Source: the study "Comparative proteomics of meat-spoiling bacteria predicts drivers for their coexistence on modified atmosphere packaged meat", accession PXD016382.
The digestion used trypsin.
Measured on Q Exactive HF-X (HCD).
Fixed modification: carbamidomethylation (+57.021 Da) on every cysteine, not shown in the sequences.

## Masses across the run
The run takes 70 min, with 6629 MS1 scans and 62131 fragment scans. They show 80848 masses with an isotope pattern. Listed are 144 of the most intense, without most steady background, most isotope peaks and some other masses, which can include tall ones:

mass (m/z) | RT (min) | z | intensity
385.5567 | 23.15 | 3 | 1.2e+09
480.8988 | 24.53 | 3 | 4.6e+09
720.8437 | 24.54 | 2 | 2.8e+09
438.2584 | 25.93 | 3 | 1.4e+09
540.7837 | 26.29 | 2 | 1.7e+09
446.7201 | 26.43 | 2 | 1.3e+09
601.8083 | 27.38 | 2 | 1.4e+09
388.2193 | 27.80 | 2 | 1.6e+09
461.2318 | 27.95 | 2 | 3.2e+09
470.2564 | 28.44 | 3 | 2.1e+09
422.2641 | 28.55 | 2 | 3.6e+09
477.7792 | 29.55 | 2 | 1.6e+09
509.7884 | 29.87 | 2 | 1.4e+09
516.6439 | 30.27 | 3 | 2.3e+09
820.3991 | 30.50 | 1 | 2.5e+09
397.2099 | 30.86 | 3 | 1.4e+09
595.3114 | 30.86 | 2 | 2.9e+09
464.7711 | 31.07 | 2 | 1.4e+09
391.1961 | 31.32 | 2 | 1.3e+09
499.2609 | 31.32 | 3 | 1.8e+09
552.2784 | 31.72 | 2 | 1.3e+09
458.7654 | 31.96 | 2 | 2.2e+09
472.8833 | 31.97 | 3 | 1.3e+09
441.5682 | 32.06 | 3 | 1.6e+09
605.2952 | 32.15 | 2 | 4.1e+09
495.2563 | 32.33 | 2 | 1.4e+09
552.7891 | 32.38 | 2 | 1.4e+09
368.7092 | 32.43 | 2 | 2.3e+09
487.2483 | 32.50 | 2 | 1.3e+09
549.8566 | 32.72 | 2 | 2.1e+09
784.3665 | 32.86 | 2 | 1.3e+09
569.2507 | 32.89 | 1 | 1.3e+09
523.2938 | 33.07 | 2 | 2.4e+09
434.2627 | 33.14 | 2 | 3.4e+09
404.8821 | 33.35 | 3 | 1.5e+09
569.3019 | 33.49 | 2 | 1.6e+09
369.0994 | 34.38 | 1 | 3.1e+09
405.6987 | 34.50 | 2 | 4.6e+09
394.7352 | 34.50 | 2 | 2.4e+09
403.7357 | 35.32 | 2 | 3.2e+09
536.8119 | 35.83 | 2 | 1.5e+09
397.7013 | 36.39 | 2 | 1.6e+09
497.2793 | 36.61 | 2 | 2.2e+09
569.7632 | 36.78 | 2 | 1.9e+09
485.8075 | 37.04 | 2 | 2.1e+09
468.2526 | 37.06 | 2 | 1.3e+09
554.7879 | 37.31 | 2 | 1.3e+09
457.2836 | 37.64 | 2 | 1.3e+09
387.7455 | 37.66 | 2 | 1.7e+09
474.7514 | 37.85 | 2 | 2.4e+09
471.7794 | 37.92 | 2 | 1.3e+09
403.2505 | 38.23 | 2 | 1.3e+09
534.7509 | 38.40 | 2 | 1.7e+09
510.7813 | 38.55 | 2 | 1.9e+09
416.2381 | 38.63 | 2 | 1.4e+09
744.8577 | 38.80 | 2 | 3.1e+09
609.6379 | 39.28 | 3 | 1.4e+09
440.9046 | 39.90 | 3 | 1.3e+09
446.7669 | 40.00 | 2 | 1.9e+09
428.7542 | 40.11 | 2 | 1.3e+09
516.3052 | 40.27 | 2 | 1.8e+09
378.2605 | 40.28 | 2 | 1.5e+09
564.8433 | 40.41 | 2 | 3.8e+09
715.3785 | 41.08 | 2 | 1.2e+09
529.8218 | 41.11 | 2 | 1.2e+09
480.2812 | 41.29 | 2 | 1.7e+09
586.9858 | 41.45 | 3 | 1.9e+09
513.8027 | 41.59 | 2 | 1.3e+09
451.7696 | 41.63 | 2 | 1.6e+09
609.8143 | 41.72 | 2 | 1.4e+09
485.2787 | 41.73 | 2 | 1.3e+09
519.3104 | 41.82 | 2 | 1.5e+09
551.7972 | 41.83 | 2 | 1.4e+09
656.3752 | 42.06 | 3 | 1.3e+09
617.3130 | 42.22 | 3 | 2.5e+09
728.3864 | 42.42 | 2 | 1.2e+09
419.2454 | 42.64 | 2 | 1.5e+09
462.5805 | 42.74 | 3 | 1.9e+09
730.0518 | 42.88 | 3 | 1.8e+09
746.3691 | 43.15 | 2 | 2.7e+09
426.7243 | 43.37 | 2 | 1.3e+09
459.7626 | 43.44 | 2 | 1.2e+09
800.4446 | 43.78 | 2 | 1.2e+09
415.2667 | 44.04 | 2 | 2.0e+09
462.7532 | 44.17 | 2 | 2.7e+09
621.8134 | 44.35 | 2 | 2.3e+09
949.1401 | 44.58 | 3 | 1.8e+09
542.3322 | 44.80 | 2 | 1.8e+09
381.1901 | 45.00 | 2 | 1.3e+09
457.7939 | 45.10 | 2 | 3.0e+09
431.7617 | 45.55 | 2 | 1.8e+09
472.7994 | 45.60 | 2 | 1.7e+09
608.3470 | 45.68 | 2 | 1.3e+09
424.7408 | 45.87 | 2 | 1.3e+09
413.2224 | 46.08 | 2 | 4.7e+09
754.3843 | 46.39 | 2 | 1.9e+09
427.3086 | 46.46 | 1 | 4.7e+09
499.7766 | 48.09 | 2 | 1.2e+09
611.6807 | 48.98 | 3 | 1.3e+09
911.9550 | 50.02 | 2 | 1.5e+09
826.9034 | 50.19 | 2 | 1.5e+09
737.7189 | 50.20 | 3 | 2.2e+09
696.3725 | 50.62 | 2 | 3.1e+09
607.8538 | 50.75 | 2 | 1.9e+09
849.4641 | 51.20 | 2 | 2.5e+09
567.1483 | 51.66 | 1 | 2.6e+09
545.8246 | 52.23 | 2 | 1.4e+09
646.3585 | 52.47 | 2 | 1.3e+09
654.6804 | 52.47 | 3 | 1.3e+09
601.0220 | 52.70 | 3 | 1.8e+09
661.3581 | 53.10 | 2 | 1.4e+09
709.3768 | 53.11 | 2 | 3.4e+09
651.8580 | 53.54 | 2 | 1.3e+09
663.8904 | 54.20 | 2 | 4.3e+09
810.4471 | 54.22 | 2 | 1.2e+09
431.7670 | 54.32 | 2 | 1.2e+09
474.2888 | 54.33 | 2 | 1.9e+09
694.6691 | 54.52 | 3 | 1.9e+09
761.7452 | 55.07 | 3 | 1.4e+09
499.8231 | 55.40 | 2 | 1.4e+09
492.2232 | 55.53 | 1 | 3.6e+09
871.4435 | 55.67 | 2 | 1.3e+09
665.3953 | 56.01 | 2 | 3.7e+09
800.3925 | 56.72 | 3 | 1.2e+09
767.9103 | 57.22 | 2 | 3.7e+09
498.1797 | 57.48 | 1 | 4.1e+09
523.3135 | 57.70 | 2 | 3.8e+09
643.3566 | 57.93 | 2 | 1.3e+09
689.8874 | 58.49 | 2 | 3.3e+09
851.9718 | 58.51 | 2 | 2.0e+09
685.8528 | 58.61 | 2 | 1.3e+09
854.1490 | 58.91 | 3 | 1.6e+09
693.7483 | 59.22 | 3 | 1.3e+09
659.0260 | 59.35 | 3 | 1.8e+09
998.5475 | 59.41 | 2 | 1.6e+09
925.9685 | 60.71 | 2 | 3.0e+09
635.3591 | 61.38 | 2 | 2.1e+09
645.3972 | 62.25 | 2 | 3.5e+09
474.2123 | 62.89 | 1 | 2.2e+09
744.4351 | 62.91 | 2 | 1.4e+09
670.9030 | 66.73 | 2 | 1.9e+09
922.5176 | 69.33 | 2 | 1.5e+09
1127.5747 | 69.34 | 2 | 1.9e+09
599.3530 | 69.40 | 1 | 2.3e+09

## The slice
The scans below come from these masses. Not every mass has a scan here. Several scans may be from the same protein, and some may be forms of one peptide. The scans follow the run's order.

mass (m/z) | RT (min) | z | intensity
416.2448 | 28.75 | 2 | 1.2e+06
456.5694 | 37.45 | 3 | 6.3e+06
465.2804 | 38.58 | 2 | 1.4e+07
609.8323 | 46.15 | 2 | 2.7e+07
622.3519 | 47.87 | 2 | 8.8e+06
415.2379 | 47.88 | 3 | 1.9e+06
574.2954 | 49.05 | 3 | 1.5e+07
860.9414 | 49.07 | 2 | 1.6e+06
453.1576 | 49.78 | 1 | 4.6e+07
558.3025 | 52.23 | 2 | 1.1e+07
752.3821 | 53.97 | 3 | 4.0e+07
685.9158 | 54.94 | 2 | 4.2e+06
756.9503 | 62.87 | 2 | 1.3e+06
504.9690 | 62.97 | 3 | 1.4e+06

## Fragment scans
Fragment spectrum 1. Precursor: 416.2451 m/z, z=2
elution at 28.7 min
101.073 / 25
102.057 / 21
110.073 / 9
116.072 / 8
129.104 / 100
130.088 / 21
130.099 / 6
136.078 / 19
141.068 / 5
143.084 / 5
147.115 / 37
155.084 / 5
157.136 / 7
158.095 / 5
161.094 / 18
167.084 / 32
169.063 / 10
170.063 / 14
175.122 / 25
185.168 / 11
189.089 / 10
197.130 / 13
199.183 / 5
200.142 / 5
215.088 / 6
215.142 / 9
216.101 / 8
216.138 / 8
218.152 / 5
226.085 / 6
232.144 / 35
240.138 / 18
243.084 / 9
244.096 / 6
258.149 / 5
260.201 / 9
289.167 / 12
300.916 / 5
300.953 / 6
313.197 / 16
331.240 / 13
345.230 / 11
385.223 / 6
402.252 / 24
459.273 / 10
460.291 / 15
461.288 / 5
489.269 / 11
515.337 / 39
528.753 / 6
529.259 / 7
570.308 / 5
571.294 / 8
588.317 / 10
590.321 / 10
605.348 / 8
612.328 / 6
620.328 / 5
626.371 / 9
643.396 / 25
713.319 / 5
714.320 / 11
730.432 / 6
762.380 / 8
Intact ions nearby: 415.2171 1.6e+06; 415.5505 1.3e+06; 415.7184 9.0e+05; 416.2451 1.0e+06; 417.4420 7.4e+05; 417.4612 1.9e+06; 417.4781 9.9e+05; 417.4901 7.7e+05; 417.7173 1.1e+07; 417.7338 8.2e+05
Putative peptide: TSQLINR
Probability: 99%
Protein: TIGR01212 family radical SAM protein (RAK27_15315, A0AAW9K720)
Fragment annotation:
y1 175.122
y2 289.167
y3 402.252
y4 515.337
y5 643.396
y6 730.432
b2 189.089
y1-NH3 158.095
y3-NH3 385.223
y5-NH3 626.371
a2 161.094
immonium Q 101.073

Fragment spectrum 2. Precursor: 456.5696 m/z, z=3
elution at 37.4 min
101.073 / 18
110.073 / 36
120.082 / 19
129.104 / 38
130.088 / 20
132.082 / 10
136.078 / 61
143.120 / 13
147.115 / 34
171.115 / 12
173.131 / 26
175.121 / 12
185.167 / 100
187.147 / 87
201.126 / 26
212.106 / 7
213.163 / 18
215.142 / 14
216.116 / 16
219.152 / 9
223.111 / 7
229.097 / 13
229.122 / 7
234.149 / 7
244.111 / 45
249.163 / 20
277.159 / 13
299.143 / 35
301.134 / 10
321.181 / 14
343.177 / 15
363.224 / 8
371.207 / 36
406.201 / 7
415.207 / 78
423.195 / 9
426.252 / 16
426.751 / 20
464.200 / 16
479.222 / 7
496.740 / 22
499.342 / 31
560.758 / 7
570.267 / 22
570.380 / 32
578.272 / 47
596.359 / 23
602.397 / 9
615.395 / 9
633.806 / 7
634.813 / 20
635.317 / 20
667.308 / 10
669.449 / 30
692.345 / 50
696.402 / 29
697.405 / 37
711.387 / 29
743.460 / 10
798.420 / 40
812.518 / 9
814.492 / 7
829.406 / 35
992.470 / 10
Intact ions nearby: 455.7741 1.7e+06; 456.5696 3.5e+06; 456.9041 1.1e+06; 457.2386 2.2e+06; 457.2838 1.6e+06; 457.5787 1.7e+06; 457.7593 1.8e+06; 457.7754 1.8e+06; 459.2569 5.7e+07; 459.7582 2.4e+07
Putative peptide: VIYYHGWQSSK
Probability: 99%
Protein: Alpha/beta fold hydrolase (RAK27_14910, A0AAW9KA30)
Fragment annotation:
y1 147.115
y2 234.149
y3 321.181
y5 635.317
y6 692.345
y7 829.406
y7++ 415.207
y8 992.470
y8++ 496.740
y9++ 578.272
y10++ 634.813
b2 213.163
y1-H2O 129.104
y1-NH3 130.088
y4-H2O++ 216.116
y7-H2O++ 406.201
a2 185.167
int(YYH) 464.200
immonium Q 101.073
immonium H 110.073
immonium Y 136.078

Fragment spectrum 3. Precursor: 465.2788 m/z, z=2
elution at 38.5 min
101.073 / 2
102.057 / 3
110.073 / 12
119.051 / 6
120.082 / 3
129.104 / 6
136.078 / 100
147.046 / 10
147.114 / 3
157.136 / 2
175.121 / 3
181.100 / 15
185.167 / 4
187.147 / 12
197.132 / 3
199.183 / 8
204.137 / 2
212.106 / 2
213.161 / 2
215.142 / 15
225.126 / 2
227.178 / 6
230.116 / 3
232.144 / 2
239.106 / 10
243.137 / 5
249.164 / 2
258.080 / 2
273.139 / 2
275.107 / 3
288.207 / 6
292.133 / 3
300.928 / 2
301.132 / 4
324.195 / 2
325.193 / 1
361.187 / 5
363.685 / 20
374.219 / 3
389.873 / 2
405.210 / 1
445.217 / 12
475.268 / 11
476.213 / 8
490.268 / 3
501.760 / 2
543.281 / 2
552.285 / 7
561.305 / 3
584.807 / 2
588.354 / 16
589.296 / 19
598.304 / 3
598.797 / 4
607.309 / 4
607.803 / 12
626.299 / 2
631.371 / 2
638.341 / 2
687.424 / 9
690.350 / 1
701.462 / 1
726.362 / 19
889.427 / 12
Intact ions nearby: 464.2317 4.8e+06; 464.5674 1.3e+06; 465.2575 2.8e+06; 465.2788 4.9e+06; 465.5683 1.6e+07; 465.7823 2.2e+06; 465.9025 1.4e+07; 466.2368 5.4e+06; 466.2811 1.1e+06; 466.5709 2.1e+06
Putative peptide: ELVLTQAR
Probability: 55%
Next best: ELVIGDRK (prob. 45%)
Protein: Alpha/beta fold hydrolase (RAK27_14910, A0AAW9KA30), if the peptide is right
Fragment annotation for the leading candidate:
y1 175.121
y3 374.219
y4 475.268
y5 588.354
y6 687.424
b2 243.137
b2-H2O 225.126
b3-H2O 324.195
a1 102.057
a2 215.142
immonium Q 101.073
Likely also present: YQTLYHLDRGE [z=3] - b2 292.133, y3 361.187, y4 476.213, y6 726.362, y7 889.427

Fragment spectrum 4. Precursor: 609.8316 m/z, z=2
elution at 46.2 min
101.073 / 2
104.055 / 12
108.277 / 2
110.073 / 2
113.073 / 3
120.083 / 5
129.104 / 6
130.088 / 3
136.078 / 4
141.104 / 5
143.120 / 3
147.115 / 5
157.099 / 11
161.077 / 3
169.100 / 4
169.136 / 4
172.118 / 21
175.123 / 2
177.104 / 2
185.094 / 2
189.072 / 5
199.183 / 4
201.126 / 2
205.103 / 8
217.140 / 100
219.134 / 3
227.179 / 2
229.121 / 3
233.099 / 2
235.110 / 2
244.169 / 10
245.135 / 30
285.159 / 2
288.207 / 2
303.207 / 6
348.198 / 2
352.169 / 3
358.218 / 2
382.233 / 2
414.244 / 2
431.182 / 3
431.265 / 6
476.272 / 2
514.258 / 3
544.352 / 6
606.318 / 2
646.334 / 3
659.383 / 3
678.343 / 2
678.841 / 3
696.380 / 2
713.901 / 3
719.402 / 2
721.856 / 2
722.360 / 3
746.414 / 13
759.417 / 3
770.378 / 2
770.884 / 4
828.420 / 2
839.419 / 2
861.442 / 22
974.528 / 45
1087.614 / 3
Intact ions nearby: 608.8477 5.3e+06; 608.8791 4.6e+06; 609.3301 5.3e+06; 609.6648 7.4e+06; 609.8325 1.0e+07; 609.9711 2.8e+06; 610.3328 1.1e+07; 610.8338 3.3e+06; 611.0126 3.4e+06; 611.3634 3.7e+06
Putative peptide: MILDSDIQGVK
Probability: 99%
Protein: TIGR01212 family radical SAM protein (RAK27_15315, A0AAW9K720)
Fragment annotation:
y1 147.115
y3 303.207
y4 431.265
y5 544.352
y6 659.383
y7 746.414
y8 861.442
y9 974.528
y10 1087.614
b2 245.135
b3 358.218
y1-H2O 129.104
y1-NH3 130.088
y4-NH3 414.244
b7-H2O 770.378
a2 217.140
int(GV) 157.099
int(IL-CO) 199.183
int(LD-CO) 201.126
int(IL) 227.179
int(LD) 229.121
int(QGV) 285.159
int(LDSD) 431.182
immonium Q 101.073
immonium M 104.055

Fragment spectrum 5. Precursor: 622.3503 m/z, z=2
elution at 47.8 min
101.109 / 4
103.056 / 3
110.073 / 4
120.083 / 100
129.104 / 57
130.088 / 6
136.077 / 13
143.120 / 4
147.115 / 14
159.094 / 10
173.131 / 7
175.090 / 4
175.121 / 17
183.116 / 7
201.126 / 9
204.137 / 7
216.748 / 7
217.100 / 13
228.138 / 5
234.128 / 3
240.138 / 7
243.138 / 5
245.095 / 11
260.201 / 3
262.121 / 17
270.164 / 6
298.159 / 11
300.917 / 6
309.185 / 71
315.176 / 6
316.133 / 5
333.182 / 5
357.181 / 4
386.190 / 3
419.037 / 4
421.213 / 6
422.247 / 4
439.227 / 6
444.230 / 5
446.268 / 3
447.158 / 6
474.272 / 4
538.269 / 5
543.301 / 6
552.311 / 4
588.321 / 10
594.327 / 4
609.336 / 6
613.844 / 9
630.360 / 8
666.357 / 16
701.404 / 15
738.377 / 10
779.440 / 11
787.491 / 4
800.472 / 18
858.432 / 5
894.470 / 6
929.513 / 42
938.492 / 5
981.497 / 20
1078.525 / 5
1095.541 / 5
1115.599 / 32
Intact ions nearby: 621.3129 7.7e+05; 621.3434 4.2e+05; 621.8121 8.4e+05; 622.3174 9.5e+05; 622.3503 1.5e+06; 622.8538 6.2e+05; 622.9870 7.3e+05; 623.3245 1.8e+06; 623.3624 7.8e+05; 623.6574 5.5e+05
Putative peptide: KWEVLNAIDR
Probability: 99%
Protein: TIGR01212 family radical SAM protein (RAK27_15315, A0AAW9K720)
Fragment annotation:
y1 175.121
y4 474.272
y5 588.321
y6 701.404
y7 800.472
y8 929.513
y9 1115.599
b3 444.230
b4 543.301
b2-NH3 298.159
a1 101.109
parent-NH3++ 613.844
immonium W 159.094
Likely also present: FNSDINLEYK [z=2] - y1 147.115, b2 262.121, y3 439.227, y4 552.311, y5 666.357, y6 779.440, y7 894.470, y8 981.497, y9 1095.541

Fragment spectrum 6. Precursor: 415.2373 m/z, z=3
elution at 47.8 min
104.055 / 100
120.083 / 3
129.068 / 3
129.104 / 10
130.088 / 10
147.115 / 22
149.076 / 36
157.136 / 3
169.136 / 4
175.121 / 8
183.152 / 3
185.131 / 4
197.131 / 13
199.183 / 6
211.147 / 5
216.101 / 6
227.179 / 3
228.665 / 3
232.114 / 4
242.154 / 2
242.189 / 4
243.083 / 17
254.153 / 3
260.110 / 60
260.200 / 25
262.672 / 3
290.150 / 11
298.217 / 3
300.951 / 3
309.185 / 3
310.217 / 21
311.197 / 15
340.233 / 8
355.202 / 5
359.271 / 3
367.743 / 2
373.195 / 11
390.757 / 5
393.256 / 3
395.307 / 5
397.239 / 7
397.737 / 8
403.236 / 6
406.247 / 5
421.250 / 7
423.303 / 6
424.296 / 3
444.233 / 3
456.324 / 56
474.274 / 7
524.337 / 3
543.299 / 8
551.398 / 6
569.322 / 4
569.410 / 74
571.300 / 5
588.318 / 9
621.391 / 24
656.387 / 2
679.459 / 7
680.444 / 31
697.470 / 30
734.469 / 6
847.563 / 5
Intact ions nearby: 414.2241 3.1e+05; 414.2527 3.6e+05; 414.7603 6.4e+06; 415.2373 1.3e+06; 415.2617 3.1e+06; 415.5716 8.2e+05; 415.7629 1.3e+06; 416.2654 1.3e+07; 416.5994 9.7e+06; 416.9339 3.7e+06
Same neutral mass as scan 5, at another charge and at about the same time. The peaks in common include scan 5's b3, b4, y1, y4 and y5.
Putative peptide: KWEVLNAIDR
Probability: 90%
Protein: TIGR01212 family radical SAM protein (RAK27_15315, A0AAW9K720)
Fragment annotation:
y1 175.121
y2 290.150
y3 403.236
y4 474.274
y5 588.318
b3 444.233
b4 543.299
b5 656.387
Likely also present: MQLPVIK [z=2] - y1 147.115, b2 260.110, y2 260.200, y3 359.271, b3 373.195, y4 456.324, b5 569.322, y5 569.410, y6 697.470

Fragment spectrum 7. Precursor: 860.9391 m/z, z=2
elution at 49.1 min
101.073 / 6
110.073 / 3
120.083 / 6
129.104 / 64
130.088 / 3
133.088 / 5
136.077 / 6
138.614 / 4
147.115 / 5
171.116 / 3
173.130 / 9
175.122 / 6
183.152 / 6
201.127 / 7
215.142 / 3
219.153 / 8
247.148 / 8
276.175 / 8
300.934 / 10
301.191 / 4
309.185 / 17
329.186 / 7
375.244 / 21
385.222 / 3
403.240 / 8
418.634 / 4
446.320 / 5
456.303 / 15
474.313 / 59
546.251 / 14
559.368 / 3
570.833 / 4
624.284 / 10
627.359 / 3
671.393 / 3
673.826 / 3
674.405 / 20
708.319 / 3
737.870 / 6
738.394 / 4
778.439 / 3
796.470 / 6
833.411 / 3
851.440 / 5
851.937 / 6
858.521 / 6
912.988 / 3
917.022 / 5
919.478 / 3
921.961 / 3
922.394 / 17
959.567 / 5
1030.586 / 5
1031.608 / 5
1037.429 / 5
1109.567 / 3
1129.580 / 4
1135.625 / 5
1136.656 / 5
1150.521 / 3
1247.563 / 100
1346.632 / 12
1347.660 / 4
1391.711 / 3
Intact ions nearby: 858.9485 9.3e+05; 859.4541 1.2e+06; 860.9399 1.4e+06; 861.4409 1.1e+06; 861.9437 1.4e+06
Putative peptide: VFKVPLDGGFDCPNR
Probability: 99%
Protein: TIGR01212 family radical SAM protein (RAK27_15315, A0AAW9K720)
Fragment annotation:
y1 175.122
y4 546.251
y8 922.394
y9 1037.429
y10 1150.521
y11 1247.563
y11++ 624.284
y12 1346.632
y12++ 673.826
y13++ 737.870
b2 247.148
b3 375.244
b4 474.313
b4-H2O 456.303
a2 219.153
a4 446.320
parent-H2O++ 851.937
int(FK) 276.175
immonium F 120.083

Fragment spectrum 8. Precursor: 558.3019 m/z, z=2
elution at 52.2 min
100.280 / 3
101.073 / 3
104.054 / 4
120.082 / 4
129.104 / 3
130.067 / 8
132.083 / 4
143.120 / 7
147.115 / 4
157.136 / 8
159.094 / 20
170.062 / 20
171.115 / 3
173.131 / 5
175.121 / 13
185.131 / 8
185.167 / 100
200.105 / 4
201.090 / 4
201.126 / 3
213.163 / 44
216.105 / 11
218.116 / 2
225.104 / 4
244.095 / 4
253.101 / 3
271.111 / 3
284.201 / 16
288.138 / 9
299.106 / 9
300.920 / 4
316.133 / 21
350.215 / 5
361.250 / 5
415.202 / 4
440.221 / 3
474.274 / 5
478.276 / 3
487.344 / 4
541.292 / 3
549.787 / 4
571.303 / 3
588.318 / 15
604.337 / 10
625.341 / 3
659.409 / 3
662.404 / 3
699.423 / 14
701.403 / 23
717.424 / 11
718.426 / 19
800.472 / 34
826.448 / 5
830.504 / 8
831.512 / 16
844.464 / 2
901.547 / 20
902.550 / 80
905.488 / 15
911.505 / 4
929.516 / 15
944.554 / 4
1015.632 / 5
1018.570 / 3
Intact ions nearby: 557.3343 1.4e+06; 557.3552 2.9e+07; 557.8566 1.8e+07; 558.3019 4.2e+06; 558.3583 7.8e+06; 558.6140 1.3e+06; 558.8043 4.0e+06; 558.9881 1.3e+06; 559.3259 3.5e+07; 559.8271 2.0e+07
Compared with scan 5, this peptide measures about 128.10 Da lighter. The peaks in common include scan 5's y1, y4, y5, y6, y7 and y8. Moved by the same mass: that scan's b3 to 316.133 (b2 here), b4 to 415.202 (b3 here).
Putative peptide: WEVLNAIDR
Probability: 99%
Protein: TIGR01212 family radical SAM protein (RAK27_15315, A0AAW9K720)
Fragment annotation:
y1 175.121
y4 474.274
y5 588.318
y6 701.403
y7 800.472
y8 929.516
b2 316.133
b3 415.202
y8-H2O 911.505
a2 288.138
parent-NH3++ 549.787
immonium W 159.094

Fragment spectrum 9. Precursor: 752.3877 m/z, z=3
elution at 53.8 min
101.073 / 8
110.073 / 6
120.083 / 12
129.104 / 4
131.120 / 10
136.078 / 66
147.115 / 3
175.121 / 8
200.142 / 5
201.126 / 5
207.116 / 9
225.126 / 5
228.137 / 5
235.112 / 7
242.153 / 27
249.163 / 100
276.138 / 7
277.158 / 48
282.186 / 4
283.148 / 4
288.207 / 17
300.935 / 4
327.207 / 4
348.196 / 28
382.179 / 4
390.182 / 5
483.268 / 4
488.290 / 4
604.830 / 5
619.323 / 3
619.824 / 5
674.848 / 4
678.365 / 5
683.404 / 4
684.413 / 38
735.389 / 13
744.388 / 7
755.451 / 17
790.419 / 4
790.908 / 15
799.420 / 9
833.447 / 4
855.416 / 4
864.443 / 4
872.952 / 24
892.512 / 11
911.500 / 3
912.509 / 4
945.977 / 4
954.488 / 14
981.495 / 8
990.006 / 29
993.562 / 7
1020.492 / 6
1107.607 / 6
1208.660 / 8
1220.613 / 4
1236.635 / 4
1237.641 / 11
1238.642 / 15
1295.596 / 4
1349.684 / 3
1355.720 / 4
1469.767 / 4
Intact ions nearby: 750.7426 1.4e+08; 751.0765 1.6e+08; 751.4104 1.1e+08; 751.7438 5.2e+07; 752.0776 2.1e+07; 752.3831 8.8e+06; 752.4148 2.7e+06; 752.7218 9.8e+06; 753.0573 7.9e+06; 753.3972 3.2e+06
Putative peptide: YIAYFQNFTNTHAPVAELR
Probability: 99%
Protein: TIGR01212 family radical SAM protein (RAK27_15315, A0AAW9K720)
Fragment annotation:
y1 175.121
y2 288.207
y4 488.290
y6 684.413
y7 755.451
y8 892.512
y9 993.562
y10 1107.607
y11 1208.660
y11++ 604.830
y12 1355.720
y12++ 678.365
y13 1469.767
y13++ 735.389
y14++ 799.420
y15++ 872.952
y16++ 954.488
y17++ 990.006
b2 277.158
b3 348.196
y14-H2O++ 790.419
y14-NH3++ 790.908
y15-NH3++ 864.443
y16-NH3++ 945.977
y17-NH3++ 981.495
a2 249.163
int(AY-CO) 207.116
int(AY) 235.112
int(FQ) 276.138
int(AYF) 382.179
int(FQN) 390.182
immonium Q 101.073
immonium H 110.073
immonium F 120.083
immonium Y 136.078

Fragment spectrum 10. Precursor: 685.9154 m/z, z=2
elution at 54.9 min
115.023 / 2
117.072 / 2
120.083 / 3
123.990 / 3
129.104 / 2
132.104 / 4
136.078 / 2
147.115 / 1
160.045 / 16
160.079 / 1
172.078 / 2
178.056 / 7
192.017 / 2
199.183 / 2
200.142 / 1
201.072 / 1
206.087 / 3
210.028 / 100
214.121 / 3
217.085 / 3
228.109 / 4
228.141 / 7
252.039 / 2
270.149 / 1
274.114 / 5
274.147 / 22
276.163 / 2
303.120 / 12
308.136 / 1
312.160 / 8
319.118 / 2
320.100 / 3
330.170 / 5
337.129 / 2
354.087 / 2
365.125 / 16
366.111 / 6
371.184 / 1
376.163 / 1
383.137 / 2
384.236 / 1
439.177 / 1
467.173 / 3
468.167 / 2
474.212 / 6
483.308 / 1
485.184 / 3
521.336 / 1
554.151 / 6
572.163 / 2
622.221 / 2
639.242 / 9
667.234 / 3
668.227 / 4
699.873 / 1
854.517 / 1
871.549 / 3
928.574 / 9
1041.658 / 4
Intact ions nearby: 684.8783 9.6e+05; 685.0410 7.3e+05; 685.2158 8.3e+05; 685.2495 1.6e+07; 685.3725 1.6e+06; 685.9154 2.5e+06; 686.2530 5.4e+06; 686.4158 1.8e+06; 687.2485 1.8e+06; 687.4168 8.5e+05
Putative peptide: DTIIGPLWSLKK
Probability: 90%
Protein: TIGR01212 family radical SAM protein (RAK27_15315, A0AAW9K720)
Fragment annotation:
y1 147.115
y7 871.549
y8 928.574
y9 1041.658
y9++ 521.336
b2 217.085
b3 330.170
y1-H2O 129.104
y7-NH3 854.517
b3-H2O 312.160

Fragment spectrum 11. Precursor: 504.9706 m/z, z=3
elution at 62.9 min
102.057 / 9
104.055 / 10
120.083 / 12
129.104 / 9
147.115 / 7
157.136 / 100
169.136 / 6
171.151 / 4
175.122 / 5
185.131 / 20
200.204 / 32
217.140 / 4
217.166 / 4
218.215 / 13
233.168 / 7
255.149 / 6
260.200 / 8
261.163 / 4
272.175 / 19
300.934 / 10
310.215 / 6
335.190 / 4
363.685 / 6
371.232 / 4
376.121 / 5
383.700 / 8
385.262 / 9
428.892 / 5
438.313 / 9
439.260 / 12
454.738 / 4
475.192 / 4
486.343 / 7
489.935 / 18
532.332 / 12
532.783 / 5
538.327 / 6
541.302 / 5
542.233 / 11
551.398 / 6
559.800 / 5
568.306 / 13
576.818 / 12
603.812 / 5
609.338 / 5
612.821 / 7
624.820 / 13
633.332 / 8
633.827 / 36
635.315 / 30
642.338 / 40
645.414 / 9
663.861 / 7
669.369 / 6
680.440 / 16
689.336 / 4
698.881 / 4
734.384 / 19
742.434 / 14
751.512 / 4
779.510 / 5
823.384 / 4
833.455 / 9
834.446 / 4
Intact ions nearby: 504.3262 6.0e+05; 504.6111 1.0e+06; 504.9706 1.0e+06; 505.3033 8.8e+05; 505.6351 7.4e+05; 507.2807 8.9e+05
Putative peptide: KIPVLEVVMDELK
Probability: 99%
Protein: Alpha/beta fold hydrolase (RAK27_14910, A0AAW9KA30)
Fragment annotation:
y1 147.115
y2 260.200
y5 635.315
y6 734.384
y7 833.455
b4 438.313
b5 551.398
b6 680.440
b7 779.510
y1-H2O 129.104
y3-H2O 371.232
a7 751.512
immonium E 102.057
immonium M 104.055

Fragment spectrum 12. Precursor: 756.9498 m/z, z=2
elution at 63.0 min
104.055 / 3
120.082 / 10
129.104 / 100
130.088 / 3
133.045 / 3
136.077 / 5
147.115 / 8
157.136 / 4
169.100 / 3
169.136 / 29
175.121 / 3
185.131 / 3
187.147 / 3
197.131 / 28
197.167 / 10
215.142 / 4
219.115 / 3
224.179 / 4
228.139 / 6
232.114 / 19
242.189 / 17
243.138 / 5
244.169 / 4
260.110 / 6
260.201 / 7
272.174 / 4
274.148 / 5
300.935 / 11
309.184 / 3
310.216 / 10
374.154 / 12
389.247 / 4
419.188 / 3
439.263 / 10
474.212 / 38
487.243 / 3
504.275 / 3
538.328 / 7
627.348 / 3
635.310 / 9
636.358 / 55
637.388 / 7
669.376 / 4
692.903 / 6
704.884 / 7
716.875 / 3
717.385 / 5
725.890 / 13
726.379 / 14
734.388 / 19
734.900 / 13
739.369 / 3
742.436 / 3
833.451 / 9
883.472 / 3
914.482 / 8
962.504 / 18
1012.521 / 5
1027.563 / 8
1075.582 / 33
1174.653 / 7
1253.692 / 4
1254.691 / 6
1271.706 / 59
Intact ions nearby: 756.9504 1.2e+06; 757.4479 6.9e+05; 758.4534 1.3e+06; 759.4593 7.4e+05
The same neutral mass as scan 11, at another charge and at about the same time. Recurring here: that scan's y1, y2, y5, y6 and y7.
Putative peptide: KIPVLEVVMDELK
Probability: 99%
Protein: Alpha/beta fold hydrolase (RAK27_14910, A0AAW9KA30)
Fragment annotation:
y1 147.115
y2 260.201
y3 389.247
y4 504.275
y5 635.310
y6 734.388
y7 833.451
y8 962.504
y9 1075.582
y10 1174.653
y11 1271.706
y11++ 636.358
y12++ 692.903
b2 242.189
b11 1253.692
b11++ 627.348
y1-H2O 129.104
y1-NH3 130.088
y4-NH3 487.243
y11-NH3 1254.691
b2-H2O 224.179
int(IPV) 310.216
int(PVLE) 439.263
int(PVLEV) 538.328
immonium M 104.055

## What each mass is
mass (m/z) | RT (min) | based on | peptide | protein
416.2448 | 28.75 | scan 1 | TSQLINR | TIGR01212 family radical SAM protein (A0AAW9K720)
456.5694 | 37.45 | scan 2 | VIYYHGWQSSK | Alpha/beta fold hydrolase (A0AAW9KA30)
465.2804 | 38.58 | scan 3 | ELVLTQAR (uncertain) | Alpha/beta fold hydrolase (A0AAW9KA30), if the peptide is right
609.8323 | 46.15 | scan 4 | MILDSDIQGVK | TIGR01212 family radical SAM protein (A0AAW9K720)
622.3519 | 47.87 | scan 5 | KWEVLNAIDR | TIGR01212 family radical SAM protein (A0AAW9K720)
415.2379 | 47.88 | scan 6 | KWEVLNAIDR | TIGR01212 family radical SAM protein (A0AAW9K720)
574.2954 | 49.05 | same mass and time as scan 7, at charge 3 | VFKVPLDGGFDCPNR | TIGR01212 family radical SAM protein (A0AAW9K720)
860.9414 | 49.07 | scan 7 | VFKVPLDGGFDCPNR | TIGR01212 family radical SAM protein (A0AAW9K720)
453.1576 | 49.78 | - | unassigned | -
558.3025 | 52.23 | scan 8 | WEVLNAIDR | TIGR01212 family radical SAM protein (A0AAW9K720)
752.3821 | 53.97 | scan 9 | YIAYFQNFTNTHAPVAELR | TIGR01212 family radical SAM protein (A0AAW9K720)
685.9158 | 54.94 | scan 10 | DTIIGPLWSLKK | TIGR01212 family radical SAM protein (A0AAW9K720)
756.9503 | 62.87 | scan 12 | KIPVLEVVMDELK | Alpha/beta fold hydrolase (A0AAW9KA30)
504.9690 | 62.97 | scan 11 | KIPVLEVVMDELK | Alpha/beta fold hydrolase (A0AAW9KA30)

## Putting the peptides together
- Scans 1, 4, 5, 6, 7, 8, 9 and 10: 7 peptides of TIGR01212 family radical SAM protein (RAK27_15315, A0AAW9K720). These scans cover residues 29-43, 92-110, 164-170, 214-224 and 280-300 of its 318 residues.
- Scans 2, 11 and 12: 2 peptides of Alpha/beta fold hydrolase (RAK27_14910, A0AAW9KA30). These scans cover residues 12-24 and 31-41 of its 256 residues. Scan 3 may belong here too.